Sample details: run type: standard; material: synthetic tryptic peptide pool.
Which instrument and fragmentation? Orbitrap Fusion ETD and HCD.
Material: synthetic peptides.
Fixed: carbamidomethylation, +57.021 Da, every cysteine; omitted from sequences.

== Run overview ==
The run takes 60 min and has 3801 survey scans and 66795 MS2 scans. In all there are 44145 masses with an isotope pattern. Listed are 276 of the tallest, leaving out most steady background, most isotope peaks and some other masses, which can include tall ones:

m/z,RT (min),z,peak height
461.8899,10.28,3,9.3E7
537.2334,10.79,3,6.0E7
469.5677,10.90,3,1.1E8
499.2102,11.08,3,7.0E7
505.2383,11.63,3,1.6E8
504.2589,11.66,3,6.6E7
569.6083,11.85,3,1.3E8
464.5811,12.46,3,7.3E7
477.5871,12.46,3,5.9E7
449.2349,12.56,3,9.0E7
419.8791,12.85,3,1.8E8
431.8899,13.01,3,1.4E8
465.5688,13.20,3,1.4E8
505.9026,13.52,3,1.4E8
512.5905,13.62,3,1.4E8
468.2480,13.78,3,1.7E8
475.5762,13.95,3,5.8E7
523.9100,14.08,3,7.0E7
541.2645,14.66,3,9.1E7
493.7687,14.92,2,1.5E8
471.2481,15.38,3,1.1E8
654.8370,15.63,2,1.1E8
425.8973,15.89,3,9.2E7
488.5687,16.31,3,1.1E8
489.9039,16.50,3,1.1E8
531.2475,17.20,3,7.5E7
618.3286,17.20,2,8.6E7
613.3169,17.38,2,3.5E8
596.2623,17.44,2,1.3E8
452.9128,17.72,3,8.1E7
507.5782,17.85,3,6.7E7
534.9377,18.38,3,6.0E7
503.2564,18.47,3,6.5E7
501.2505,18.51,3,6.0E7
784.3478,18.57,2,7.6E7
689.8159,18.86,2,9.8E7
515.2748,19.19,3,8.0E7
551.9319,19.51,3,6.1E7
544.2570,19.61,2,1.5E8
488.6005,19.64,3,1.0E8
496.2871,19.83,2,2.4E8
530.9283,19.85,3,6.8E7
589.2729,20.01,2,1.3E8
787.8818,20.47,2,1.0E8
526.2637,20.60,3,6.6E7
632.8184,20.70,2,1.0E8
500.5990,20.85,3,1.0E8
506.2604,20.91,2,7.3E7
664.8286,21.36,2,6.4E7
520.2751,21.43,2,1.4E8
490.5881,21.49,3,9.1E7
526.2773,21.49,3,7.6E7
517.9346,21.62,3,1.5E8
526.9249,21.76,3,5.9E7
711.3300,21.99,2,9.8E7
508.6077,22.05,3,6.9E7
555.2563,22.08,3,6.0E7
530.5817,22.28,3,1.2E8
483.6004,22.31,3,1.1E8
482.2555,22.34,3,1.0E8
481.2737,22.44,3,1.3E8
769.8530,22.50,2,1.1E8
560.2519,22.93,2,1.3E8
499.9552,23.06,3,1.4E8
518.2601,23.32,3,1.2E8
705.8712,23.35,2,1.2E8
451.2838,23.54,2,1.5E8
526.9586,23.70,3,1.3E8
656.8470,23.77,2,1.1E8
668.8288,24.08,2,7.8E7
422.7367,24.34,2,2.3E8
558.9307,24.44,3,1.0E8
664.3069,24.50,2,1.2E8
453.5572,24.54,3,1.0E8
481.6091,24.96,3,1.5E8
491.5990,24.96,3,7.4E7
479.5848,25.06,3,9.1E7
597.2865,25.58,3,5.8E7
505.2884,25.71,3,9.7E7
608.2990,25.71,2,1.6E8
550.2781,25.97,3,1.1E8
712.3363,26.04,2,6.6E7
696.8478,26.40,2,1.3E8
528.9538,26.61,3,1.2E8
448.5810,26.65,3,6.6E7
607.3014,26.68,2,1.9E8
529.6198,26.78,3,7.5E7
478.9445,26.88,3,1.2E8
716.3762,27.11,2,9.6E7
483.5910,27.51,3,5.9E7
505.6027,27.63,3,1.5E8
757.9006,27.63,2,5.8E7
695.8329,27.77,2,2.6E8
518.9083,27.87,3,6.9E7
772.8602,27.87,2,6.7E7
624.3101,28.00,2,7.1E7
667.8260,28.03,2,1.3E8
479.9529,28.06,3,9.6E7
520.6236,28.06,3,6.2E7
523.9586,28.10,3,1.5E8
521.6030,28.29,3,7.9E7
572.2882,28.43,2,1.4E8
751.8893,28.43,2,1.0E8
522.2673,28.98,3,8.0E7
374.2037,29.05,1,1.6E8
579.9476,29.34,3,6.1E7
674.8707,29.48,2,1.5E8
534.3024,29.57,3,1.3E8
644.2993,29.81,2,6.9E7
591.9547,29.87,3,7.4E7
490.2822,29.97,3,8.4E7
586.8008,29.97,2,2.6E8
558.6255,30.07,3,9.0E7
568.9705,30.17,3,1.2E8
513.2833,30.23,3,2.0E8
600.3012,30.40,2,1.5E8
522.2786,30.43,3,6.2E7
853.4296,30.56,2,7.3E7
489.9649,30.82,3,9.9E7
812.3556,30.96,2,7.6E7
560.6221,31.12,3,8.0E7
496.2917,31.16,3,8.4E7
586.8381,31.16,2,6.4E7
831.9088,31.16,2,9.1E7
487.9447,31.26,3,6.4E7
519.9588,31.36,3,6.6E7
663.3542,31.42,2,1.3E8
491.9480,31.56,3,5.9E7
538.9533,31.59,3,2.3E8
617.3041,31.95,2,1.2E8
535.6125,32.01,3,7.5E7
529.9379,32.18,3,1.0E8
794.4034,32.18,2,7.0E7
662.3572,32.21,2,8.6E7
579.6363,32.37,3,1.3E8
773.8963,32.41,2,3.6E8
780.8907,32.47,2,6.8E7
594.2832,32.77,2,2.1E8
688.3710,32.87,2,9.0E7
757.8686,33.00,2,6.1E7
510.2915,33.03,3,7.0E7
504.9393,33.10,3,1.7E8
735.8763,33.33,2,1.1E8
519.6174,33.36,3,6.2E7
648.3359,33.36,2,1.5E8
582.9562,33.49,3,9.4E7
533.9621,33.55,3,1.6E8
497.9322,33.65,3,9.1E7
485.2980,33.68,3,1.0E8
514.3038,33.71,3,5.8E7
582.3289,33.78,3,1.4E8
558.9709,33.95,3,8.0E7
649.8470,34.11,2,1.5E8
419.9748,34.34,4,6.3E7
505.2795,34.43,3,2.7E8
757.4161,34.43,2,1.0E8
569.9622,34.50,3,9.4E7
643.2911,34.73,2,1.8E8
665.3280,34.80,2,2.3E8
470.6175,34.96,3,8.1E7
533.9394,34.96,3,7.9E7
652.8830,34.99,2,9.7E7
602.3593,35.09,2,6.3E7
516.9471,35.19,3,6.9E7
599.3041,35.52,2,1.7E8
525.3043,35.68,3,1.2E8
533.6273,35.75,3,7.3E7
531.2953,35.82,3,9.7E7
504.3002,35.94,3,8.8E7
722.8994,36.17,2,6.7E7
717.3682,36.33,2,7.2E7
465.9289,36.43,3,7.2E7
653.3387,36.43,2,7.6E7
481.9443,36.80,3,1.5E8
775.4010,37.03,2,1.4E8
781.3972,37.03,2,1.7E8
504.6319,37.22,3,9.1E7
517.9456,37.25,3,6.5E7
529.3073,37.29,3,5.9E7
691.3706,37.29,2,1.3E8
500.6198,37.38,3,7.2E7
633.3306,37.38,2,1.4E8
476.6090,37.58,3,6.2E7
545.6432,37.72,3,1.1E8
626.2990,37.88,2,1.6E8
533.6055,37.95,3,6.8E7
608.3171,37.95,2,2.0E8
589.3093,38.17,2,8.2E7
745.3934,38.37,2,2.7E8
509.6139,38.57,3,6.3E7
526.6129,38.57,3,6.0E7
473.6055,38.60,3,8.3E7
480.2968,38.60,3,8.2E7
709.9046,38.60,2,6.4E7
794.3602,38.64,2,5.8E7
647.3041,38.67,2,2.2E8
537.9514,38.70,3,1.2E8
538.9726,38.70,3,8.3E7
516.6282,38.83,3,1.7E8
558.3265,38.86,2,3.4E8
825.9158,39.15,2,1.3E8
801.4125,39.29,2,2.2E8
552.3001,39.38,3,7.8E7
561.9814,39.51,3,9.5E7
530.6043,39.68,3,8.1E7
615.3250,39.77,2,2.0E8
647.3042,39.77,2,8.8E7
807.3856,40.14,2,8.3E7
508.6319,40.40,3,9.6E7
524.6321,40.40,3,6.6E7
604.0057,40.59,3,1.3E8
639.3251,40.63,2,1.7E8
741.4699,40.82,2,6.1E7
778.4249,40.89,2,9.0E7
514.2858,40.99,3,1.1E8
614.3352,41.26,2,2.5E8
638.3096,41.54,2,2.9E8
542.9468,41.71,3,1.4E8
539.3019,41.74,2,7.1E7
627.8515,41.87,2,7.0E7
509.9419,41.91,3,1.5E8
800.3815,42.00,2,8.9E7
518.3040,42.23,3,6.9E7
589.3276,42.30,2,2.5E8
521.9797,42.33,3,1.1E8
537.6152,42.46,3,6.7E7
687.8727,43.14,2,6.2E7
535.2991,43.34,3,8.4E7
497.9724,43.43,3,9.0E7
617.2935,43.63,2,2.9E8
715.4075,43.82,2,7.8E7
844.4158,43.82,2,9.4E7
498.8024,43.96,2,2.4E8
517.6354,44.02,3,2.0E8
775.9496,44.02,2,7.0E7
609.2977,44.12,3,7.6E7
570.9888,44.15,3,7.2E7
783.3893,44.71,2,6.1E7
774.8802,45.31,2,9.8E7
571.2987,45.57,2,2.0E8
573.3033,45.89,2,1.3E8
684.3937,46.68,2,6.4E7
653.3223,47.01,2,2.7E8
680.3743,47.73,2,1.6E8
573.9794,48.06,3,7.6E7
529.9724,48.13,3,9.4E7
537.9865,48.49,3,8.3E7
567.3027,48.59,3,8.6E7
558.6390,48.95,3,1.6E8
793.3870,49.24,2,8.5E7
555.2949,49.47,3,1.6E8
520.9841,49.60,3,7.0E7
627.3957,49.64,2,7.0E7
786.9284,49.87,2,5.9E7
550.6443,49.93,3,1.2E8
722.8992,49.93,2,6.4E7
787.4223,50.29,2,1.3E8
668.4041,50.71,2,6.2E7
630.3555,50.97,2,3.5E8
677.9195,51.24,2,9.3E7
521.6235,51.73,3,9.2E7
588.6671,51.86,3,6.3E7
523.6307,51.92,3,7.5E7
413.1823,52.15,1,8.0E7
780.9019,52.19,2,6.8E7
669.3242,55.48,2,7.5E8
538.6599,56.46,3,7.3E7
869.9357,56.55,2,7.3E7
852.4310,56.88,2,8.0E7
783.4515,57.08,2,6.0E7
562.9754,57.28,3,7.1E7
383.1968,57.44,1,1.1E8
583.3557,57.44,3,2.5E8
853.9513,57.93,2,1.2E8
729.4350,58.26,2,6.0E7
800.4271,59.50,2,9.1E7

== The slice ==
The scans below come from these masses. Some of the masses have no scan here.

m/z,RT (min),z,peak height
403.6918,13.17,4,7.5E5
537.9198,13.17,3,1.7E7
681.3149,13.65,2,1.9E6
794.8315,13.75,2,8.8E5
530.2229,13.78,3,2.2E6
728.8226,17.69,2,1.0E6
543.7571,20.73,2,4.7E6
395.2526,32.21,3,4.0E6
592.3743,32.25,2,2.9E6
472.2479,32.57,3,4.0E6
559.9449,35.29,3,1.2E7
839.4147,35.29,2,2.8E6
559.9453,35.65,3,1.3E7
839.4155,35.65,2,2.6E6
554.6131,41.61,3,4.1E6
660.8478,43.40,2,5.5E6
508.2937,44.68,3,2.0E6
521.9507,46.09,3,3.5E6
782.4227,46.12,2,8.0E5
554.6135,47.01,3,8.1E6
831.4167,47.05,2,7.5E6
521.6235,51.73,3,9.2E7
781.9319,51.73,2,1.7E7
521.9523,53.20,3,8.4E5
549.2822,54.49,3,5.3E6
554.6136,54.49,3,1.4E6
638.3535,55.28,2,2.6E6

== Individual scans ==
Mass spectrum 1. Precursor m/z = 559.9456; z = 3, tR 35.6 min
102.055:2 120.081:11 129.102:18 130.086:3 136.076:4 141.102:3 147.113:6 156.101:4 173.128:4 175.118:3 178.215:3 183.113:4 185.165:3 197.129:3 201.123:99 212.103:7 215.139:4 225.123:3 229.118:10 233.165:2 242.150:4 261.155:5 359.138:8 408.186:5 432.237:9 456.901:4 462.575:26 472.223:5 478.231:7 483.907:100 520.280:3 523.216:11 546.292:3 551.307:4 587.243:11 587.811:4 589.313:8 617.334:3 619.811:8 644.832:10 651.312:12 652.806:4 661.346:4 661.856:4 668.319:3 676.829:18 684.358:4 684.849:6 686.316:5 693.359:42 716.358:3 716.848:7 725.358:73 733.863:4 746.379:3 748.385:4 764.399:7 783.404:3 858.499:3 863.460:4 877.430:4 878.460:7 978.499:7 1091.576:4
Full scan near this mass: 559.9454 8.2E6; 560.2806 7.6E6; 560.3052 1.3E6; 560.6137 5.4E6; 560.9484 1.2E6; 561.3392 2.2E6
Top hit: DIPNM[+15.9949]LDVLKDM[+15.9949]NK [0.99]
Peak identities: 147.113 is y1 +K, 261.155 is y2 +N, 408.186 is y3 +M[+15.9949], 523.216 is y4 +D, 651.312 is y5 +K, 764.399 is y6 +L, 863.460 is y7 +V, 432.237 is y7²⁺, 978.499 is y8 +D, 1091.576 is y9 +L, 546.292 is y9²⁺, 619.811 is y10²⁺ +M[+15.9949], 676.829 is y11²⁺ +N, 725.358 is y12²⁺ +P, 483.907 is y12³⁺, 229.118 is b2 +DI, 587.243 is b5 +PNM[+15.9949], 129.102 is y1-H2O, 130.086 is y1-NH3, 746.379 is y6-H2O, 587.811 is y10-CH4SO²⁺, 644.832 is y11-CH4SO²⁺, 668.319 is y11-NH3²⁺, 693.359 is y12-CH4SO²⁺, 716.358 is y12-H2O²⁺, 716.848 is y12-NH3²⁺, 201.123 is a2, 212.103 is PN internal, 359.138 is PNM[+15.9949] internal, 472.223 is IPNM[+15.9949] internal, 686.316 is PNM[+15.9949]LDV internal

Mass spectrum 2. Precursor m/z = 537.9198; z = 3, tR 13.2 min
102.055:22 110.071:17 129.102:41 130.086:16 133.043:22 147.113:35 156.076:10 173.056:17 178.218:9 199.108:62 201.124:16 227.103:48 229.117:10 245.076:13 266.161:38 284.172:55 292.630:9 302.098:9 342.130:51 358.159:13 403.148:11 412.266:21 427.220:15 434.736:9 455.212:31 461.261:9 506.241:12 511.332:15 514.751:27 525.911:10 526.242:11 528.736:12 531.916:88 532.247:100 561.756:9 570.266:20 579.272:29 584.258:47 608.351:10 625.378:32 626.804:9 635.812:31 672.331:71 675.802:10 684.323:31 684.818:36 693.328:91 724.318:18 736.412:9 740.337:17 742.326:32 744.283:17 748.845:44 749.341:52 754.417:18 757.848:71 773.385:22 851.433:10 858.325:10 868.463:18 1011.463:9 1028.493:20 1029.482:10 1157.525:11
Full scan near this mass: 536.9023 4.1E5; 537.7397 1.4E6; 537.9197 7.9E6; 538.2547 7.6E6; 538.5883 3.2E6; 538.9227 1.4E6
Top hit: PEDLECNENVKHK [0.99]
Peak identities: 147.113 is y1 +K, 284.172 is y2 +H, 412.266 is y3 +K, 511.332 is y4 +V, 625.378 is y5 +N, 754.417 is y6 +E, 868.463 is y7 +N, 434.736 is y7²⁺, 1028.493 is y8 +C, 514.751 is y8²⁺, 579.272 is y9²⁺ +E, 635.812 is y10²⁺ +L, 693.328 is y11²⁺ +D, 757.848 is y12²⁺ +E, 227.103 is b2 +PE, 342.130 is b3 +D, 455.212 is b4 +L, 584.258 is b5 +E, 744.283 is b6 +C, 858.325 is b7 +N, 129.102 is y1-H2O, 130.086 is y1-NH3, 266.161 is y2-H2O, 608.351 is y5-NH3, 736.412 is y6-H2O, 851.433 is y7-NH3, 1011.463 is y8-NH3, 506.241 is y8-NH3²⁺, 570.266 is y9-H2O²⁺, 626.804 is y10-H2O²⁺, 684.323 is y11-H2O²⁺, 684.818 is y11-NH3²⁺, 748.845 is y12-H2O²⁺, 749.341 is y12-NH3²⁺, 724.318 is b12-H2O²⁺, 199.108 is a2, 427.220 is a4, 531.916 is p-H2O³⁺, 532.247 is p-NH3³⁺, 201.124 is DL-CO internal, 229.117 is DL internal, 245.076 is ED internal, 358.159 is EDL internal, 102.055 is immonium E, 110.071 is immonium H, 133.043 is immonium C(cam), 1029.482 is y8 13C

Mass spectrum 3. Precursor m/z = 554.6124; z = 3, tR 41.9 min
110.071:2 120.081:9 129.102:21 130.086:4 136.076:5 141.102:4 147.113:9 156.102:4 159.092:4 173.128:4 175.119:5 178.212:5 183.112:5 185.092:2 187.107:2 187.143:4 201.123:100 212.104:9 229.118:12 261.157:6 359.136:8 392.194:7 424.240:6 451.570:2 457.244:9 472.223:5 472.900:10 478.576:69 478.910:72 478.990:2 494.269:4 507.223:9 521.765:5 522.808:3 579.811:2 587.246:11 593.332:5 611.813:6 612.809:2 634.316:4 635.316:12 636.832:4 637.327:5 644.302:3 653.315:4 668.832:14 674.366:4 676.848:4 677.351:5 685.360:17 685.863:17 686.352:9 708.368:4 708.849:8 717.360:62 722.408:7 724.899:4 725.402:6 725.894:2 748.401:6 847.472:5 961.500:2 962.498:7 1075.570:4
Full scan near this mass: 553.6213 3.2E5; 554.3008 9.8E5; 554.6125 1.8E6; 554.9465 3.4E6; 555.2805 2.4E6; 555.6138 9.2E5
Compared with scan 1, the neutral mass is about 16.00 Da lighter. Shared peaks include scan 1's b2, b5, y1 and y2. Moved by the same mass: that scan's y3 to 392.194, y4 to 507.223, y5 to 635.316, y6 to 748.401, y7 to 847.472.
Top hit: DIPNM[+15.9949]LDVLKDMNK [0.99]
Peak identities: 147.113 is y1 +K, 261.157 is y2 +N, 392.194 is y3 +M, 507.223 is y4 +D, 635.316 is y5 +K, 748.401 is y6 +L, 847.472 is y7 +V, 424.240 is y7²⁺, 962.498 is y8 +D, 1075.570 is y9 +L, 611.813 is y10²⁺ +M[+15.9949], 668.832 is y11²⁺ +N, 717.360 is y12²⁺ +P, 478.576 is y12³⁺, 229.118 is b2 +DI, 587.246 is b5 +PNM[+15.9949], 129.102 is y1-H2O, 130.086 is y1-NH3, 579.811 is y10-CH4SO²⁺, 636.832 is y11-CH4SO²⁺, 685.360 is y12-CH4SO²⁺, 708.849 is y12-NH3²⁺, 201.123 is a2, 212.104 is PN internal, 359.136 is PNM[+15.9949] internal, 472.223 is IPNM[+15.9949] internal, 478.910 is y12³⁺ 13C, 637.327 is y11-CH4SO²⁺ 13C, 685.863 is y12-CH4SO²⁺ 13C

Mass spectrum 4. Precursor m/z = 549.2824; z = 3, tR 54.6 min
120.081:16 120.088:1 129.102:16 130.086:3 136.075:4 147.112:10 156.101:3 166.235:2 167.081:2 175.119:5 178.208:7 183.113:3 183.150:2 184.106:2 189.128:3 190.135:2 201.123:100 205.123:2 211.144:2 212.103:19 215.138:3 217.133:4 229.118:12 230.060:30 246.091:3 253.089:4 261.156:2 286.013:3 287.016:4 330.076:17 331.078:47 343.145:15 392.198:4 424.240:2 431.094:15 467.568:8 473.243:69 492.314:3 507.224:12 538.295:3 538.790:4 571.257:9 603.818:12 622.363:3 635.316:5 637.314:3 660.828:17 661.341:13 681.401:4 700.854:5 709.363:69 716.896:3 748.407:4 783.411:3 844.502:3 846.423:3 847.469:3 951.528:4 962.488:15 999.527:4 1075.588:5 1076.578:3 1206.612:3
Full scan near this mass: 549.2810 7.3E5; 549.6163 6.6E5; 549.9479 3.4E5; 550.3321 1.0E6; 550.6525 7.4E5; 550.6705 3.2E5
Compared with scan 3, this peptide measures about 15.99 Da lighter. Shared peaks include that scan's y3, y4, y5, y6, y7, y7²⁺, y8 and y9. Moved by the same mass, divided by the ion's charge: that scan's b5 to 571.257, y10²⁺ to 603.818, y11²⁺ to 660.828, y12²⁺ to 709.363.
Top hit: DIPNMLDVLKDMNK [0.99]
Peak identities: 147.112 is y1 +K, 261.156 is y2 +N, 392.198 is y3 +M, 507.224 is y4 +D, 635.316 is y5 +K, 748.407 is y6 +L, 847.469 is y7 +V, 424.240 is y7²⁺, 962.488 is y8 +D, 1075.588 is y9 +L, 538.295 is y9²⁺, 1206.612 is y10 +M, 603.818 is y10²⁺, 660.828 is y11²⁺ +N, 709.363 is y12²⁺ +P, 229.118 is b2 +DI, 571.257 is b5 +PNM, 129.102 is y1-H2O, 130.086 is y1-NH3, 473.243 is y8-NH3²⁺, 700.854 is y12-NH3²⁺, 201.123 is a2, 183.150 is IP-CO internal, 184.106 is PN-CO internal, 211.144 is IP internal, 212.103 is PN internal, 246.091 is NM internal, 343.145 is PNM internal, 538.790 is y9²⁺ 13C, 1076.578 is y9 13C

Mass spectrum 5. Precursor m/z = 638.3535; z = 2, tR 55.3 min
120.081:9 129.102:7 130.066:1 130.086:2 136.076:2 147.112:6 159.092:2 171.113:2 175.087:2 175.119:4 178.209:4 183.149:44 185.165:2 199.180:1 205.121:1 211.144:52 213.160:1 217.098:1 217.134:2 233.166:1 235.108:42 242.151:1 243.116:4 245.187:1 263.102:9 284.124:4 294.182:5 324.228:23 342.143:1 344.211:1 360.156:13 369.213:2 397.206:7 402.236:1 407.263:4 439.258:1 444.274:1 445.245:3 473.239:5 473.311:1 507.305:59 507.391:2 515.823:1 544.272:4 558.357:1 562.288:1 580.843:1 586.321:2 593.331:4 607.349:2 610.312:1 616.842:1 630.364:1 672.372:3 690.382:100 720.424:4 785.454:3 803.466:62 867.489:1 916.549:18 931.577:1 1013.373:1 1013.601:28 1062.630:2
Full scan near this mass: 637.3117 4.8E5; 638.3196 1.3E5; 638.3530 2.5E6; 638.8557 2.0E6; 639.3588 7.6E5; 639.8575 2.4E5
Top hit: DFPILPGEIFK [0.99]
Peak identities: 147.112 is y1 +K, 294.182 is y2 +F, 407.263 is y3 +I, 593.331 is y5 +GE, 690.382 is y6 +P, 803.466 is y7 +L, 402.236 is y7²⁺, 916.549 is y8 +I, 1013.601 is y9 +P, 507.305 is y9²⁺, 580.843 is y10²⁺ +F, 263.102 is b2 +DF, 360.156 is b3 +P, 473.239 is b4 +I, 586.321 is b5 +L, 129.102 is y1-H2O, 130.086 is y1-NH3, 672.372 is y6-H2O, 785.454 is y7-H2O, 342.143 is b3-H2O, 235.108 is a2, 445.245 is a4, 183.149 is PI-CO internal, 211.144 is PI internal, 284.124 is PGE internal, 324.228 is PIL internal, 397.206 is LPGE internal, 544.272 is PGEIF internal, 607.349 is PILPGE internal, 120.081 is immonium F

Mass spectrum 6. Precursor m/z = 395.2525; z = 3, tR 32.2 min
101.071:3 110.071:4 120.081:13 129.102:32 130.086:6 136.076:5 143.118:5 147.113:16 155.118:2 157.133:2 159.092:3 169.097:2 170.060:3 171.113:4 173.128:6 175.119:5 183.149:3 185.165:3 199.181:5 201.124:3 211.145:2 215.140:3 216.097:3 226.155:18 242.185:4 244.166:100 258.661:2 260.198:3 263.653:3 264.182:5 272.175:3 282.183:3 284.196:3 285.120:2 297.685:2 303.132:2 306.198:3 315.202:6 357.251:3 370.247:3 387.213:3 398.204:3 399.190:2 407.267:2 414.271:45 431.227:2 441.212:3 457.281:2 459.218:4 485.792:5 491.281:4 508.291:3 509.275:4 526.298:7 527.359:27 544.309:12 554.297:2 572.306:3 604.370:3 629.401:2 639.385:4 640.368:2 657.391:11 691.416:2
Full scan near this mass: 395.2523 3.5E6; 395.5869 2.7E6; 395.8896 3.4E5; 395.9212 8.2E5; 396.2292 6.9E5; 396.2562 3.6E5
Top hit: LKQSSLLGLPK [0.99]
Peak identities: 147.113 is y1 +K, 244.166 is y2 +P, 357.251 is y3 +L, 414.271 is y4 +G, 527.359 is y5 +L, 264.182 is y5²⁺, 272.175 is y8³⁺ +SSL, 242.185 is b2 +LK, 370.247 is b3 +Q, 457.281 is b4 +S, 544.309 is b5 +S, 657.391 is b6 +L, 129.102 is y1-H2O, 130.086 is y1-NH3, 226.155 is y2-H2O, 526.298 is b5-H2O, 263.653 is b5-H2O²⁺, 639.385 is b6-H2O, 640.368 is b6-NH3, 629.401 is a6, 143.118 is LG-CO internal, 171.113 is LG internal, 173.128 is SL-CO internal, 183.149 is LP-CO internal, 201.124 is SL internal, 211.145 is LP internal, 216.097 is QS internal, 284.196 is LLG internal, 285.120 is QSS-H2O internal, 303.132 is QSS internal, 431.227 is KQSS internal, 101.071 is immonium Q

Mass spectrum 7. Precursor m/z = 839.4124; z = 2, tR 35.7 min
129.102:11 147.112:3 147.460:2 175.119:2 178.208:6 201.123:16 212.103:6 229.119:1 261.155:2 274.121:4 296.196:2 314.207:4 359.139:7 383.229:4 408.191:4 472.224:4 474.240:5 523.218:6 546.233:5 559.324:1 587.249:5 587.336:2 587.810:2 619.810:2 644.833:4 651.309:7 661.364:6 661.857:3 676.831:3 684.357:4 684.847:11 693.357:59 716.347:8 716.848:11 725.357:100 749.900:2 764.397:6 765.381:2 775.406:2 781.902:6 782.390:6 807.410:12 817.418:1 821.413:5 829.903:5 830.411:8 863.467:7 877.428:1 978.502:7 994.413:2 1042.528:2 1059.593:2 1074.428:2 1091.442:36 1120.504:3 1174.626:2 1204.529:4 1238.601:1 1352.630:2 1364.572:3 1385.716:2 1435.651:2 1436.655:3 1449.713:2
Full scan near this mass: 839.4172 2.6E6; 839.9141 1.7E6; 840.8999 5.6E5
The same neutral mass as scan 1, at another charge and at about the same time. Recurring here: scan 1's y3, y4, y5, y6, y7, y10²⁺, y11²⁺ and y12²⁺.
Top hit: DIPNM[+15.9949]LDVLKDM[+15.9949]NK [0.99]
Peak identities: 147.112 is y1 +K, 261.155 is y2 +N, 408.191 is y3 +M[+15.9949], 523.218 is y4 +D, 651.309 is y5 +K, 764.397 is y6 +L, 863.467 is y7 +V, 1238.601 is y10 +M[+15.9949]LD, 619.810 is y10²⁺, 676.831 is y11²⁺ +N, 1449.713 is y12 +P, 725.357 is y12²⁺, 781.902 is y13²⁺ +I, 229.119 is b2 +DI, 587.249 is b5 +PNM[+15.9949], 129.102 is y1-H2O, 1174.626 is y10-CH4SO, 587.810 is y10-CH4SO²⁺, 644.833 is y11-CH4SO²⁺, 1385.716 is y12-CH4SO, 693.357 is y12-CH4SO²⁺, 716.347 is y12-H2O²⁺, 716.848 is y12-NH3²⁺, 749.900 is y13-CH4SO²⁺, 201.123 is a2, 807.410 is p-CH4SO²⁺, 830.411 is p-H2O²⁺, 212.103 is PN internal, 359.139 is PNM[+15.9949] internal, 472.224 is IPNM[+15.9949] internal

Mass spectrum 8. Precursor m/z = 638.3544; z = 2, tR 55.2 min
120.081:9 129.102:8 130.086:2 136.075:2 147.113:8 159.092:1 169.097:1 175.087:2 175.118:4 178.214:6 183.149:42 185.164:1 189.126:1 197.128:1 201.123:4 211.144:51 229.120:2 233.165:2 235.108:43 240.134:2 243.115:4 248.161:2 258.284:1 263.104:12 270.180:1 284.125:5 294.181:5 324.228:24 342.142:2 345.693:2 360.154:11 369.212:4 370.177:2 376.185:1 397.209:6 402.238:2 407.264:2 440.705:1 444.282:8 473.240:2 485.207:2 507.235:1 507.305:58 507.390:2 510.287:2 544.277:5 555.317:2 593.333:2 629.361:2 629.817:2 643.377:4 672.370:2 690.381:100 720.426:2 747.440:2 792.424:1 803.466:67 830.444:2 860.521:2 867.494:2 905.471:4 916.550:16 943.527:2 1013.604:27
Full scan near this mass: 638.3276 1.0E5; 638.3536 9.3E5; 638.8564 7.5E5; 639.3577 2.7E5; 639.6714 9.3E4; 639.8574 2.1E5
The same precursor as scan 5 and at about the same time. Recurring here: scan 5's y3, y5, y6, y7, y7²⁺, y8, y9 and y9²⁺.
Top hit: DFPILPGEIFK [0.99]
Peak identities: 147.113 is y1 +K, 294.181 is y2 +F, 407.264 is y3 +I, 593.333 is y5 +GE, 690.381 is y6 +P, 345.693 is y6²⁺, 803.466 is y7 +L, 402.238 is y7²⁺, 916.550 is y8 +I, 1013.604 is y9 +P, 507.305 is y9²⁺, 263.104 is b2 +DF, 360.154 is b3 +P, 473.240 is b4 +I, 129.102 is y1-H2O, 130.086 is y1-NH3, 672.370 is y6-H2O, 342.142 is b3-H2O, 235.108 is a2, 183.149 is PI-CO internal, 211.144 is PI internal, 284.125 is PGE internal, 324.228 is PIL internal, 397.209 is LPGE internal, 544.277 is PGEIF internal, 120.081 is immonium F

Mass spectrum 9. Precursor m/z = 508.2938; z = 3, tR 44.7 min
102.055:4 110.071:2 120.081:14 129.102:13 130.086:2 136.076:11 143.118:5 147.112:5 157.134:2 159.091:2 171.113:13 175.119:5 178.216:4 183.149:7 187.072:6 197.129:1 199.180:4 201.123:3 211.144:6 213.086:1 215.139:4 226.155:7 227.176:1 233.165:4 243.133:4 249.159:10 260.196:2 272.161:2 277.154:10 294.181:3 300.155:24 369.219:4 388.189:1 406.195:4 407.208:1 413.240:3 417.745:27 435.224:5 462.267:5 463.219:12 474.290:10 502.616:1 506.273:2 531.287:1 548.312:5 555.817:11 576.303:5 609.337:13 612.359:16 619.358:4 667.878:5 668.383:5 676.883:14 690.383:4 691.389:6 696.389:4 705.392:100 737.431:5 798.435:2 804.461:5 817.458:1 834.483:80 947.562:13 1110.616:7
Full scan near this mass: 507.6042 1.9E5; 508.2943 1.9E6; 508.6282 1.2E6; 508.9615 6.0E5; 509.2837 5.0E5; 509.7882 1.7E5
Top hit: IGELYLPKFSISR [0.99]
Peak identities: 175.119 is y1 +R, 462.267 is y4 +SIS, 609.337 is y5 +F, 737.431 is y6 +K, 369.219 is y6²⁺, 834.483 is y7 +P, 417.745 is y7²⁺, 947.562 is y8 +L, 474.290 is y8²⁺, 555.817 is y9²⁺ +Y, 612.359 is y10²⁺ +L, 676.883 is y11²⁺ +E, 705.392 is y12²⁺ +G, 171.113 is b2 +IG, 300.155 is b3 +E, 413.240 is b4 +L, 576.303 is b5 +Y, 817.458 is y7-NH3, 667.878 is y11-H2O²⁺, 696.389 is y12-H2O²⁺, 143.118 is a2, 272.161 is a3, 548.312 is a5, 502.616 is p-NH3³⁺, 183.149 is LP-CO internal, 187.072 is GE internal, 201.123 is SI internal, 211.144 is LP internal, 215.139 is EL-CO internal, 226.155 is PK internal, 243.133 is EL internal, 249.159 is LY-CO internal, 277.154 is LY internal, 388.189 is ELY-H2O internal, 406.195 is ELY internal, 435.224 is FSIS internal, 463.219 is GELY internal, 102.055 is immonium E, 120.081 is immonium F, 136.076 is immonium Y, 668.383 is y11-H2O²⁺ 13C

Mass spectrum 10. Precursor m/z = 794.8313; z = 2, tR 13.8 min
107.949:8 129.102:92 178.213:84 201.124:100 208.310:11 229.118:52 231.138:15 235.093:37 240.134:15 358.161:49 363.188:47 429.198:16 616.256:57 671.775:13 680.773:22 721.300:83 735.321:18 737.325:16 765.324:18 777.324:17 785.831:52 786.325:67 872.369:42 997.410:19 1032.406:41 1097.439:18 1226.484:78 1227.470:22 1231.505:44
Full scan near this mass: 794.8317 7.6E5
Top hit: DLEAQCHDQEKSE [0.99]
Peak identities: 235.093 is y2 +SE, 363.188 is y3 +K, 735.321 is y6 +DQE, 872.369 is y7 +H, 1032.406 is y8 +C, 1231.505 is y10 +AQ, 616.256 is y10²⁺, 680.773 is y11²⁺ +E, 737.325 is y12²⁺ +L, 229.118 is b2 +DL, 358.161 is b3 +E, 429.198 is b4 +A, 1097.439 is b9, 1226.484 is b10 +E, 721.300 is b12²⁺ +KS, 671.775 is y11-H2O²⁺, 201.124 is a2, 785.831 is p-H2O²⁺, 786.325 is p-NH3²⁺, 1227.470 is b10 13C

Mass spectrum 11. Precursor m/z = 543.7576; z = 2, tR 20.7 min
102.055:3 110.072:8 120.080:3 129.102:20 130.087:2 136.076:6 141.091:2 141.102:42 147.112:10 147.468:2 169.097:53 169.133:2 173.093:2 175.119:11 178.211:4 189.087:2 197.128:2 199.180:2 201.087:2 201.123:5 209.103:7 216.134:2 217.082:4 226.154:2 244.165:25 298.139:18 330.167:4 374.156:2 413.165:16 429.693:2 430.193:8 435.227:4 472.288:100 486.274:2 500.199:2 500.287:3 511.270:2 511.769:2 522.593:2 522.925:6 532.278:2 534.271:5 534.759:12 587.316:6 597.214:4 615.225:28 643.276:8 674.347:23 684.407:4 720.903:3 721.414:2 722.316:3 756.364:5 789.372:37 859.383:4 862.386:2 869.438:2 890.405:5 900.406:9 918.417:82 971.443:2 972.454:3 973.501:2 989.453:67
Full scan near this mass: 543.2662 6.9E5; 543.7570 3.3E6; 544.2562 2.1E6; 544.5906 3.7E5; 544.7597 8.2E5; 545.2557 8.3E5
Top hit: PAEDSDPLSR [0.99]
Peak identities: 175.119 is y1 +R, 472.288 is y4 +PLS, 587.316 is y5 +D, 674.347 is y6 +S, 789.372 is y7 +D, 918.417 is y8 +E, 989.453 is y9 +A, 169.097 is b2 +PA, 298.139 is b3 +E, 413.165 is b4 +D, 500.199 is b5 +S, 615.225 is b6 +D, 900.406 is y8-H2O, 971.443 is y9-H2O, 597.214 is b6-H2O, 141.102 is a2, 173.093 is AE-CO internal, 201.087 is AE internal, 201.123 is LS internal, 102.055 is immonium E, 972.454 is y9-H2O 13C

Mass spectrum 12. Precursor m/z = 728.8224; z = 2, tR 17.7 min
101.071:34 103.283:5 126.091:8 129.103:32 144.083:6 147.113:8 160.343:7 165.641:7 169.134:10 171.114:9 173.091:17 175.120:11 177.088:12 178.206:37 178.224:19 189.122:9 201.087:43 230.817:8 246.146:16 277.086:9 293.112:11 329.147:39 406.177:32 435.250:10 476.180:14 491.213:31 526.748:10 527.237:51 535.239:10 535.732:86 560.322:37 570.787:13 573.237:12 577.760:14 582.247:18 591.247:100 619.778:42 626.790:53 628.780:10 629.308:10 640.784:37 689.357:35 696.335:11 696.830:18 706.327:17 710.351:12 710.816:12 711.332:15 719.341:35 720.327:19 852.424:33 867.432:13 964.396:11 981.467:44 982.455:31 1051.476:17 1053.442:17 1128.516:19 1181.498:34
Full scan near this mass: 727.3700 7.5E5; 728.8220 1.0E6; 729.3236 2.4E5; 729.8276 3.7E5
Top hit: AEQM[+15.9949]EYERQVAS [0.99]
Peak identities: 177.088 is y2 +AS, 560.322 is y5 +RQV, 689.357 is y6 +E, 852.424 is y7 +Y, 981.467 is y8 +E, 1128.516 is y9 +M[+15.9949], 628.780 is y10²⁺ +Q, 201.087 is b2 +AE, 329.147 is b3 +Q, 476.180 is b4 +M[+15.9949], 1053.442 is b8, 1181.498 is b9 +Q, 591.247 is b9²⁺, 640.784 is b10²⁺ +V, 619.778 is y10-H2O²⁺, 582.247 is b9-H2O²⁺, 173.091 is a2, 696.830 is p-CH4SO²⁺, 720.327 is p-NH3²⁺, 171.114 is VA internal, 277.086 is M[+15.9949]E internal, 293.112 is EY internal, 101.071 is immonium Q, 982.455 is y8 13C

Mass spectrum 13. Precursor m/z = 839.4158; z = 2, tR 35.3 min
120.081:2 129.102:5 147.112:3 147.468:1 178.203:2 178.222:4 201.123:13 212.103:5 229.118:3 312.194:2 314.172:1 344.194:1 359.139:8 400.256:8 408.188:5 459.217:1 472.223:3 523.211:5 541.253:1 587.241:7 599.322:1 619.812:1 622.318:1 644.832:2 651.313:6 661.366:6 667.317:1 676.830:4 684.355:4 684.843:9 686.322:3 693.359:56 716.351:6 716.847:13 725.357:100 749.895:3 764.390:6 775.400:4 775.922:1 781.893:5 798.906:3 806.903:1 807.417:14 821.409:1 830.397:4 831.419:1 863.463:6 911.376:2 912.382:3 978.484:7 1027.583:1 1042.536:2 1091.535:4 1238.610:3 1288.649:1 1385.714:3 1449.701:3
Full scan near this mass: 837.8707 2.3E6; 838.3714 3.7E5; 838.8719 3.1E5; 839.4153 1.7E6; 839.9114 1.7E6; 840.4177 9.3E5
Same neutral mass as scan 1, at another charge and at about the same time. The peaks in common include that scan's y4, y5, y6, y7, y8, y10²⁺, y11²⁺ and y12²⁺.
Top hit: DIPNM[+15.9949]LDVLKDM[+15.9949]NK [0.99]
Peak identities: 147.112 is y1 +K, 408.188 is y3 +M[+15.9949]N, 523.211 is y4 +D, 651.313 is y5 +K, 764.390 is y6 +L, 863.463 is y7 +V, 978.484 is y8 +D, 1238.610 is y10 +M[+15.9949]L, 619.812 is y10²⁺, 676.830 is y11²⁺ +N, 1449.701 is y12 +P, 725.357 is y12²⁺, 781.893 is y13²⁺ +I, 229.118 is b2 +DI, 587.241 is b5 +PNM[+15.9949], 129.102 is y1-H2O, 344.194 is y3-CH4SO, 459.217 is y4-CH4SO, 1027.583 is y9-CH4SO, 1288.649 is y11-CH4SO, 644.832 is y11-CH4SO²⁺, 1385.714 is y12-CH4SO, 693.359 is y12-CH4SO²⁺, 716.351 is y12-H2O²⁺, 716.847 is y12-NH3²⁺, 749.895 is y13-CH4SO²⁺, 201.123 is a2, 807.417 is p-CH4SO²⁺, 830.397 is p-H2O²⁺, 212.103 is PN internal, 359.139 is PNM[+15.9949] internal, 472.223 is IPNM[+15.9949] internal, 686.322 is PNM[+15.9949]LDV internal

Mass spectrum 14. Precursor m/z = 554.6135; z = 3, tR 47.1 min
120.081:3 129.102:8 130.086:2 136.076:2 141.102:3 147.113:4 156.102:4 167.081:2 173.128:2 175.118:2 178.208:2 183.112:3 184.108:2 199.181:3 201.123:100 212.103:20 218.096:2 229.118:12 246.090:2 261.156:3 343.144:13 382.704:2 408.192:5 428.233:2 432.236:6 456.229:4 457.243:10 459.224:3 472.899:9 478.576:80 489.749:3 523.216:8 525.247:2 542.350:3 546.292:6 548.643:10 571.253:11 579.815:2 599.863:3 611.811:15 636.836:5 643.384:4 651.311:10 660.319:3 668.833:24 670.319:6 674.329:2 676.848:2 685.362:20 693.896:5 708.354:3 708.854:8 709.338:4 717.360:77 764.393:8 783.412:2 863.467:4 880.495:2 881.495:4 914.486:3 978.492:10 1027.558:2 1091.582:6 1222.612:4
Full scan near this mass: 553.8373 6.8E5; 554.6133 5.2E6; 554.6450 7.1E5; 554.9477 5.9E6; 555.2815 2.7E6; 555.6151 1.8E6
Same precursor as scan 3, but 5 min later. A modification may sit on another residue here, which would move the fragments between the two sites. The peaks in common include scan 3's b2, y1, y2, y10²⁺, y11²⁺, y12²⁺ and y12³⁺.
Top hit: DIPNMLDVLKDM[+15.9949]NK [0.99]
Peak identities: 147.113 is y1 +K, 261.156 is y2 +N, 408.192 is y3 +M[+15.9949], 523.216 is y4 +D, 651.311 is y5 +K, 764.393 is y6 +L, 382.704 is y6²⁺, 863.467 is y7 +V, 432.236 is y7²⁺, 978.492 is y8 +D, 489.749 is y8²⁺, 1091.582 is y9 +L, 546.292 is y9²⁺, 1222.612 is y10 +M, 611.811 is y10²⁺, 668.833 is y11²⁺ +N, 717.360 is y12²⁺ +P, 478.576 is y12³⁺, 229.118 is b2 +DI, 571.253 is b5 +PNM, 129.102 is y1-H2O, 130.086 is y1-NH3, 459.224 is y4-CH4SO, 914.486 is y8-CH4SO, 579.815 is y10-CH4SO²⁺, 636.836 is y11-CH4SO²⁺, 660.319 is y11-NH3²⁺, 685.362 is y12-CH4SO²⁺, 708.354 is y12-H2O²⁺, 708.854 is y12-NH3²⁺, 201.123 is a2, 184.108 is PN-CO internal, 212.103 is PN internal, 218.096 is NM-CO internal, 246.090 is NM internal, 343.144 is PNM internal, 456.229 is IPNM internal, 670.319 is PNMLDV internal

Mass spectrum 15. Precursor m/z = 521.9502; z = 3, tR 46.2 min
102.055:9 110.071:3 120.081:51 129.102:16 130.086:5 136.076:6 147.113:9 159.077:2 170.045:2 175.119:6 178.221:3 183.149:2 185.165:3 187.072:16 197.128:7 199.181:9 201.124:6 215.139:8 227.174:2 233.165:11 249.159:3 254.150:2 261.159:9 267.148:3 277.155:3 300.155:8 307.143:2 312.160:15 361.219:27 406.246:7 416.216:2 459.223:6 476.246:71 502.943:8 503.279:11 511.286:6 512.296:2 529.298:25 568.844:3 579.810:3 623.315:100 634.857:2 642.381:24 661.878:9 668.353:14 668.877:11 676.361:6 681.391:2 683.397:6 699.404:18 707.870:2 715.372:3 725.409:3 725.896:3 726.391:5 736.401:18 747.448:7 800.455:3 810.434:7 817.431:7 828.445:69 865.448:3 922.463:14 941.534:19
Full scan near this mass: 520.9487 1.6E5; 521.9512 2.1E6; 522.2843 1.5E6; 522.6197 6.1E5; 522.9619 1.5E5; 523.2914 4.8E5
Top hit: KADTLIGEIFN[+0.9840]SVR [0.99]
Peak identities: 175.119 is y1 +R, 361.219 is y3 +SV, 476.246 is y4 +N[+0.9840], 623.315 is y5 +F, 312.160 is y5²⁺, 736.401 is y6 +I, 865.448 is y7 +E, 922.463 is y8 +G, 416.216 is b4, 529.298 is b5 +L, 642.381 is b6 +I, 699.404 is b7 +G, 828.445 is b8 +E, 941.534 is b9 +I, 459.223 is y4-NH3, 511.286 is b5-H2O, 681.391 is b7-H2O, 810.434 is b8-H2O, 800.455 is a8, 159.077 is AD-CO internal, 187.072 is AD internal, 197.128 is TL-H2O internal, 199.181 is LI-CO internal, 215.139 is TL internal, 227.174 is LI internal, 233.165 is IF-CO internal, 261.159 is IF internal, 300.155 is IGE internal, 102.055 is immonium E, 120.081 is immonium F, 512.296 is b5-H2O 13C

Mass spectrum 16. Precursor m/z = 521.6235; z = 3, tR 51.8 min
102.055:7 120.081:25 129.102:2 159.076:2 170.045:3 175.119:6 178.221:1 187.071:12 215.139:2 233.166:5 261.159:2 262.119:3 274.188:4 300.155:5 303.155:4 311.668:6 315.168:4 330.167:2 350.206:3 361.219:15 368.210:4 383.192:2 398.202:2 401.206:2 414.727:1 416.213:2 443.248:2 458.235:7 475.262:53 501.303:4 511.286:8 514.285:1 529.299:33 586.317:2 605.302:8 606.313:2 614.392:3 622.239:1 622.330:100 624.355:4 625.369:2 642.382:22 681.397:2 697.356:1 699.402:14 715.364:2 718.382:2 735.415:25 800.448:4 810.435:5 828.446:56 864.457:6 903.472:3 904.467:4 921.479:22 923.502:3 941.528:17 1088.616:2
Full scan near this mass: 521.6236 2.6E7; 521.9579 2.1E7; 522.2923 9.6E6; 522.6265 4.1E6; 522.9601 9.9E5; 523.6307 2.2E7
Compared with scan 15, the neutral mass is about 0.98 Da lighter. Recurring here: that scan's b4, b5, b6, b7, b8, b9, y1 and y3. Shifted by that mass, divided by the ion's charge: that scan's y4 to 475.262, y5 to 622.330, y5²⁺ to 311.668, y6 to 735.415, y7 to 864.457.
Top hit: KADTLIGEIFNSVR [0.99]
Peak identities: 175.119 is y1 +R, 274.188 is y2 +V, 361.219 is y3 +S, 475.262 is y4 +N, 622.330 is y5 +F, 311.668 is y5²⁺, 735.415 is y6 +I, 368.210 is y6²⁺, 864.457 is y7 +E, 921.479 is y8 +G, 315.168 is b3 +KAD, 416.213 is b4 +T, 529.299 is b5 +L, 642.382 is b6 +I, 699.402 is b7 +G, 350.206 is b7²⁺, 828.446 is b8 +E, 414.727 is b8²⁺, 941.528 is b9 +I, 458.235 is y4-NH3, 605.302 is y5-NH3, 303.155 is y5-NH3²⁺, 718.382 is y6-NH3, 903.472 is y8-H2O, 398.202 is b4-H2O, 511.286 is b5-H2O, 681.397 is b7-H2O, 810.435 is b8-H2O, 501.303 is a5, 614.392 is a6, 800.448 is a8, 159.076 is AD-CO internal, 187.071 is AD internal, 215.139 is TL internal, 233.166 is IF-CO internal, 261.159 is IF internal, 262.119 is FN internal, 300.155 is IGE internal, 330.167 is DTL internal, 401.206 is ADTL internal, 443.248 is DTLI internal, 102.055 is immonium E, 120.081 is immonium F, 606.313 is y5-NH3 13C

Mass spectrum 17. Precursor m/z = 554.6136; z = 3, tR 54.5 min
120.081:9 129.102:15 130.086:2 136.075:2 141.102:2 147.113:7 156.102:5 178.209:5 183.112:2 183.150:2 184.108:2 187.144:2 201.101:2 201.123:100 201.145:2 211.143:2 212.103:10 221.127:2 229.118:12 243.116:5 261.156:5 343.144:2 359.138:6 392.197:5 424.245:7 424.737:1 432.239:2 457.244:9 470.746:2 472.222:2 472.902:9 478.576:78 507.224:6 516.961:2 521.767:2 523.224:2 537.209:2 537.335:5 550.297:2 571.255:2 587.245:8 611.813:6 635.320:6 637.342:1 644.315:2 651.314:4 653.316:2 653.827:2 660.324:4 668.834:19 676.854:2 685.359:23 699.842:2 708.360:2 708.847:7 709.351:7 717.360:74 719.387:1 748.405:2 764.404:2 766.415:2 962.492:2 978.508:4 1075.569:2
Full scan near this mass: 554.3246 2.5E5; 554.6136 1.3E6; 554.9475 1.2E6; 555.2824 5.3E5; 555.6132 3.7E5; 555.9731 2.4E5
The same precursor as scan 14, but 7 min later. A modification may sit on another residue here, which would move the fragments between the two sites. Shared peaks include scan 14's b2, y1, y2, y10²⁺, y11²⁺, y12²⁺ and y12³⁺.
Top hit: DIPNM[+15.9949]LDVLKDMNK [0.99]
Peak identities: 147.113 is y1 +K, 261.156 is y2 +N, 392.197 is y3 +M, 507.224 is y4 +D, 635.320 is y5 +K, 748.405 is y6 +L, 424.245 is y7²⁺ +V, 962.492 is y8 +D, 1075.569 is y9 +L, 611.813 is y10²⁺ +M[+15.9949], 668.834 is y11²⁺ +N, 717.360 is y12²⁺ +P, 478.576 is y12³⁺, 229.118 is b2 +DI, 587.245 is b5 +PNM[+15.9949], 129.102 is y1-H2O, 130.086 is y1-NH3, 660.324 is y11-NH3²⁺, 685.359 is y12-CH4SO²⁺, 708.360 is y12-H2O²⁺, 708.847 is y12-NH3²⁺, 201.123 is a2, 183.150 is IP-CO internal, 184.108 is PN-CO internal, 211.143 is IP internal, 212.103 is PN internal, 359.138 is PNM[+15.9949] internal, 472.222 is IPNM[+15.9949] internal, 709.351 is y12-NH3²⁺ 13C

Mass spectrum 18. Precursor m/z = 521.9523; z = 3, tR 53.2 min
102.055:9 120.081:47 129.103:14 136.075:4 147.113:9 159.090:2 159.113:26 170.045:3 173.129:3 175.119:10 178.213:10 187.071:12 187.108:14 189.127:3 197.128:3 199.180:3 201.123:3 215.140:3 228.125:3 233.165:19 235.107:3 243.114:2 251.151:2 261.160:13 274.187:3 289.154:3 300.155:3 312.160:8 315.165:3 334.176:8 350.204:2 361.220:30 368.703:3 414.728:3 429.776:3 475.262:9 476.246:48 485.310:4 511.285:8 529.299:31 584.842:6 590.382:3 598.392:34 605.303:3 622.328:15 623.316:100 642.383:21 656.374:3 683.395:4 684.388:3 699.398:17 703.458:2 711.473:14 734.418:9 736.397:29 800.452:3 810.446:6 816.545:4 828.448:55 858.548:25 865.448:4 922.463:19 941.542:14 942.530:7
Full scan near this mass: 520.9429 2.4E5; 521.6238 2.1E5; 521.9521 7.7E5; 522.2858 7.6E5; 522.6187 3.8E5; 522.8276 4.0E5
The same precursor as scan 15, but 7 min later. The peaks in common include that scan's y1, y3, y4, y5, y5²⁺, y6, y7 and y8.
Top hit: KADTLIGEIFN[+0.9840]SVR [0.99]
Peak identities: 175.119 is y1 +R, 274.187 is y2 +V, 361.220 is y3 +S, 476.246 is y4 +N[+0.9840], 623.316 is y5 +F, 312.160 is y5²⁺, 736.397 is y6 +I, 368.703 is y6²⁺, 865.448 is y7 +E, 922.463 is y8 +G, 315.165 is b3 +KAD, 529.299 is b5 +TL, 642.383 is b6 +I, 699.398 is b7 +G, 350.204 is b7²⁺, 828.448 is b8 +E, 414.728 is b8²⁺, 941.542 is b9 +I, 605.303 is y5-H2O, 511.285 is b5-H2O, 810.446 is b8-H2O, 800.452 is a8, 159.113 is SV-CO internal, 187.071 is AD internal, 187.108 is SV internal, 197.128 is TL-H2O internal, 215.140 is TL internal, 233.165 is IF-CO internal, 261.160 is IF internal, 300.155 is IGE internal, 102.055 is immonium E, 120.081 is immonium F, 942.530 is b9 13C

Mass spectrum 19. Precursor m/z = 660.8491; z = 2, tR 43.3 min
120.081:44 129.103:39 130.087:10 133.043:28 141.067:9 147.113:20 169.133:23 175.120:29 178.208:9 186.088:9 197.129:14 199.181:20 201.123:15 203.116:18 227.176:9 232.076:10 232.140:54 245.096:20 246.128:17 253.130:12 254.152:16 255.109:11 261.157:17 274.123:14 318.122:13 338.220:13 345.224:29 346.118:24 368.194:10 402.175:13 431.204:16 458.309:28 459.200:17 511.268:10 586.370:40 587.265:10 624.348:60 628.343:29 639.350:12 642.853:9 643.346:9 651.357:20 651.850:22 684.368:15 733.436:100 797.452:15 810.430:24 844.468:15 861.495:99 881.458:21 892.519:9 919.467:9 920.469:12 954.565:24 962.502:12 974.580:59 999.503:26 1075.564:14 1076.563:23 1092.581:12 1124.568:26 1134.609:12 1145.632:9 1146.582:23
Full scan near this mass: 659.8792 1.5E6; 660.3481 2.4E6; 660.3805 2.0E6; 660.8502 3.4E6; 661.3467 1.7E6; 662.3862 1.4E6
Top hit: GGACLQFQLLGR isolated at M+1 [0.99]
Peak identities: 175.120 is y1 +R, 232.140 is y2 +G, 345.224 is y3 +L, 458.309 is y4 +L, 586.370 is y5 +Q, 733.436 is y6 +F, 861.495 is y7 +Q, 974.580 is y8 +L, 1134.609 is y9 +C, 186.088 is b3 +GGA, 346.118 is b4 +C, 459.200 is b5 +L, 587.265 is b6 +Q, 844.468 is y7-NH3, 318.122 is a4, 431.204 is a5, 199.181 is LL-CO internal, 227.176 is LL internal, 232.076 is AC internal, 246.128 is CL-CO internal, 274.123 is CL internal, 402.175 is CLQ internal, 120.081 is immonium F, 133.043 is immonium C(cam)

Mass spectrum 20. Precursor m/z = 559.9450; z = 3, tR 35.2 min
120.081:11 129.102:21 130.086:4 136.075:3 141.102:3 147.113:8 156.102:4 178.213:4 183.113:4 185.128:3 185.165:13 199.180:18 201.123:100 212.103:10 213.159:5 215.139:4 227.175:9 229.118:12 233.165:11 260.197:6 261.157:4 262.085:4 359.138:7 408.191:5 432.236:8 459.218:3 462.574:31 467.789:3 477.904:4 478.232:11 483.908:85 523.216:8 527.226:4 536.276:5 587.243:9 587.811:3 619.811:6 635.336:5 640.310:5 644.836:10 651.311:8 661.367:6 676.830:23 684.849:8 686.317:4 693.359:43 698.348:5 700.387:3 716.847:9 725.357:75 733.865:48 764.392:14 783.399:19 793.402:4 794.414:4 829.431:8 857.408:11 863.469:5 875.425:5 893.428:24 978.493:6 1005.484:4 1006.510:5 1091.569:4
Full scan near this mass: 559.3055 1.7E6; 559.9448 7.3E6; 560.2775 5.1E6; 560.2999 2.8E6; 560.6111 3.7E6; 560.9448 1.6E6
Same precursor as scan 1 and at about the same time. Shared peaks include that scan's y7, y7²⁺, y8, y9, y10²⁺, y11²⁺, y12²⁺ and y12³⁺.
Top hit: DIPNM[+15.9949]LDVLKDM[+15.9949]NK [0.99]
Peak identities: 147.113 is y1 +K, 261.157 is y2 +N, 408.191 is y3 +M[+15.9949], 523.216 is y4 +D, 651.311 is y5 +K, 764.392 is y6 +L, 863.469 is y7 +V, 432.236 is y7²⁺, 978.493 is y8 +D, 1091.569 is y9 +L, 619.811 is y10²⁺ +M[+15.9949], 676.830 is y11²⁺ +N, 725.357 is y12²⁺ +P, 483.908 is y12³⁺, 229.118 is b2 +DI, 587.243 is b5 +PNM[+15.9949], 129.102 is y1-H2O, 130.086 is y1-NH3, 459.218 is y4-CH4SO, 587.811 is y10-CH4SO²⁺, 644.836 is y11-CH4SO²⁺, 693.359 is y12-CH4SO²⁺, 716.847 is y12-NH3²⁺, 201.123 is a2, 359.138 is PNM[+15.9949] internal, 686.317 is PNM[+15.9949]LDV internal

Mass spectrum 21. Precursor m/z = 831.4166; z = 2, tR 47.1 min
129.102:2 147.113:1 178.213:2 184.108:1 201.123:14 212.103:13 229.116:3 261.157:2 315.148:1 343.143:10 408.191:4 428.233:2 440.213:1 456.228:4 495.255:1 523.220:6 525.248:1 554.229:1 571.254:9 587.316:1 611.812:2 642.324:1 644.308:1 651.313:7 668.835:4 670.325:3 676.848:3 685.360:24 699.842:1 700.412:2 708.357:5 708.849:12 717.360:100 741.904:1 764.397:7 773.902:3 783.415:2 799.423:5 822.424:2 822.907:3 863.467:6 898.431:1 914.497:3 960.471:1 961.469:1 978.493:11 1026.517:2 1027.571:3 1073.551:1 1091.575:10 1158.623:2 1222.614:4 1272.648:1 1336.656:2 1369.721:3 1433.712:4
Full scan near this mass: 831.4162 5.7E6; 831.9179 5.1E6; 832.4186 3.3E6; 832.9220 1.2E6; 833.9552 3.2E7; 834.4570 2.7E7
The same neutral mass as scan 14, in a different charge state and at about the same time. Recurring here: that scan's y6, y7, y8, y9, y10, y10²⁺, y11²⁺ and y12²⁺.
Top hit: DIPNMLDVLKDM[+15.9949]NK [0.99]
Peak identities: 147.113 is y1 +K, 261.157 is y2 +N, 408.191 is y3 +M[+15.9949], 523.220 is y4 +D, 651.313 is y5 +K, 764.397 is y6 +L, 863.467 is y7 +V, 978.493 is y8 +D, 1091.575 is y9 +L, 1222.614 is y10 +M, 611.812 is y10²⁺, 1336.656 is y11 +N, 668.835 is y11²⁺, 1433.712 is y12 +P, 717.360 is y12²⁺, 773.902 is y13²⁺ +I, 229.116 is b2 +DI, 440.213 is b4 +PN, 571.254 is b5 +M, 898.431 is b8 +LDV, 129.102 is y1-H2O, 587.316 is y5-CH4SO, 914.497 is y8-CH4SO, 961.469 is y8-NH3, 1027.571 is y9-CH4SO, 1158.623 is y10-CH4SO, 1272.648 is y11-CH4SO, 1369.721 is y12-CH4SO, 685.360 is y12-CH4SO²⁺, 708.357 is y12-H2O²⁺, 708.849 is y12-NH3²⁺, 741.904 is y13-CH4SO²⁺, 554.229 is b5-NH3, 201.123 is a2, 799.423 is p-CH4SO²⁺, 822.907 is p-NH3²⁺, 184.108 is PN-CO internal, 212.103 is PN internal, 343.143 is PNM internal, 456.228 is IPNM internal, 670.325 is PNMLDV internal

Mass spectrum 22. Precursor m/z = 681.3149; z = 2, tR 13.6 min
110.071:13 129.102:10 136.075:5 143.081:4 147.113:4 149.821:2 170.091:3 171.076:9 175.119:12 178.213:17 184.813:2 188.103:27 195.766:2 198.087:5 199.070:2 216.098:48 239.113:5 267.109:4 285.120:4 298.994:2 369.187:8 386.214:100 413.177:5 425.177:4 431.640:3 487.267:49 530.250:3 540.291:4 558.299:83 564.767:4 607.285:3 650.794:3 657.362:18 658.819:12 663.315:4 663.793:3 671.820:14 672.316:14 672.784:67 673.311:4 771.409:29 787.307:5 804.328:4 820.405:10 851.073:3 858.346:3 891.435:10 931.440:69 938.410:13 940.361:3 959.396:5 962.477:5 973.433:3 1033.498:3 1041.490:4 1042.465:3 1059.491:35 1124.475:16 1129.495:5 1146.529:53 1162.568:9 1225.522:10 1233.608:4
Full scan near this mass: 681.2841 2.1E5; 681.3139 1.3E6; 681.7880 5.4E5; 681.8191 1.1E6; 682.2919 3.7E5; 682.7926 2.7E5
Top hit: NTSQCNVATPNR [0.99]
Peak identities: 175.119 is y1 +R, 386.214 is y3 +PN, 487.267 is y4 +T, 558.299 is y5 +A, 657.362 is y6 +V, 771.409 is y7 +N, 931.440 is y8 +C, 1059.491 is y9 +Q, 530.250 is y9²⁺, 1146.529 is y10 +S, 216.098 is b2 +NT, 804.328 is b7, 369.187 is y3-NH3, 540.291 is y5-H2O, 1041.490 is y9-H2O, 1042.465 is y9-NH3, 1129.495 is y10-NH3, 564.767 is y10-H2O²⁺, 198.087 is b2-H2O, 199.070 is b2-NH3, 285.120 is b3-H2O, 413.177 is b4-H2O, 787.307 is b7-NH3, 858.346 is b8-NH3, 959.396 is b9-NH3, 188.103 is a2

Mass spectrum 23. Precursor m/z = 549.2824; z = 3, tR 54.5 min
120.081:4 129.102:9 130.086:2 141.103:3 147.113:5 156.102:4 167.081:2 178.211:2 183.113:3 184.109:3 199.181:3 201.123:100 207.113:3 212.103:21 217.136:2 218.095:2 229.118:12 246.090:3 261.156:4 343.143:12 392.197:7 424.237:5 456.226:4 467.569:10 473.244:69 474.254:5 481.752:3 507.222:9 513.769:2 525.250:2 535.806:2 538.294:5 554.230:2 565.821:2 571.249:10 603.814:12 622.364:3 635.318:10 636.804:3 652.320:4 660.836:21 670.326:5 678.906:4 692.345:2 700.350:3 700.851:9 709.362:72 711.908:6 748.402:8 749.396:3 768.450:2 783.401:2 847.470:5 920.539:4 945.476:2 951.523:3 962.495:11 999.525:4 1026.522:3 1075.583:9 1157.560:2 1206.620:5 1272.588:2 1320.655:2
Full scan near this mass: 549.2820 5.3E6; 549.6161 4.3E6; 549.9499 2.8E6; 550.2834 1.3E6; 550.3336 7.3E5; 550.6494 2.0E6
Same precursor as scan 4 and at about the same time. Recurring here: that scan's y7²⁺, y8, y9, y9²⁺, y10, y10²⁺, y11²⁺ and y12²⁺.
Top hit: DIPNMLDVLKDMNK [0.99]
Peak identities: 147.113 is y1 +K, 261.156 is y2 +N, 392.197 is y3 +M, 507.222 is y4 +D, 635.318 is y5 +K, 748.402 is y6 +L, 847.470 is y7 +V, 424.237 is y7²⁺, 962.495 is y8 +D, 481.752 is y8²⁺, 1075.583 is y9 +L, 538.294 is y9²⁺, 1206.620 is y10 +M, 603.814 is y10²⁺, 1320.655 is y11 +N, 660.836 is y11²⁺, 709.362 is y12²⁺ +P, 473.244 is y12³⁺, 229.118 is b2 +DI, 571.249 is b5 +PNM, 129.102 is y1-H2O, 130.086 is y1-NH3, 945.476 is y8-NH3, 652.320 is y11-NH3²⁺, 700.350 is y12-H2O²⁺, 700.851 is y12-NH3²⁺, 554.230 is b5-NH3, 201.123 is a2, 184.109 is PN-CO internal, 212.103 is PN internal, 218.095 is NM-CO internal, 246.090 is NM internal, 343.143 is PNM internal, 456.226 is IPNM internal, 670.326 is PNMLDV internal, 749.396 is y6 13C

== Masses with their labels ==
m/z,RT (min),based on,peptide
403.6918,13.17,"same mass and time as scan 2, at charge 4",PEDLECNENVKHK
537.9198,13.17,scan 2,PEDLECNENVKHK
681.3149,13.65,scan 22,NTSQCNVATPNR
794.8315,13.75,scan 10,DLEAQCHDQEKSE
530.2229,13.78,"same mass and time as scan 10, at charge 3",DLEAQCHDQEKSE
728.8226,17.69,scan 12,AEQM[+15.9949]EYERQVAS
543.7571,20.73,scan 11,PAEDSDPLSR
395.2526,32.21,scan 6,LKQSSLLGLPK
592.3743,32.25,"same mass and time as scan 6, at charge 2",LKQSSLLGLPK
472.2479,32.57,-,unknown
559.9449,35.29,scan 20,DIPNM[+15.9949]LDVLKDM[+15.9949]NK
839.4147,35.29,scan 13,DIPNM[+15.9949]LDVLKDM[+15.9949]NK
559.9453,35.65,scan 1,DIPNM[+15.9949]LDVLKDM[+15.9949]NK
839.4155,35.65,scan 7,DIPNM[+15.9949]LDVLKDM[+15.9949]NK
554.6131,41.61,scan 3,DIPNM[+15.9949]LDVLKDMNK
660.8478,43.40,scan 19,GGACLQFQLLGR isolated at M+1
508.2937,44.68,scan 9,IGELYLPKFSISR
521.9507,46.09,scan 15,KADTLIGEIFN[+0.9840]SVR
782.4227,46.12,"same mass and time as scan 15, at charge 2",KADTLIGEIFN[+0.9840]SVR
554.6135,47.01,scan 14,DIPNMLDVLKDM[+15.9949]NK
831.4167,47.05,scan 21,DIPNMLDVLKDM[+15.9949]NK
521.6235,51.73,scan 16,KADTLIGEIFNSVR
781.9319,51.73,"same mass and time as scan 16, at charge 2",KADTLIGEIFNSVR
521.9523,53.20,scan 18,KADTLIGEIFN[+0.9840]SVR
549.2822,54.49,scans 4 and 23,DIPNMLDVLKDMNK
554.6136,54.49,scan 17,DIPNM[+15.9949]LDVLKDMNK
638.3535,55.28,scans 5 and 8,DFPILPGEIFK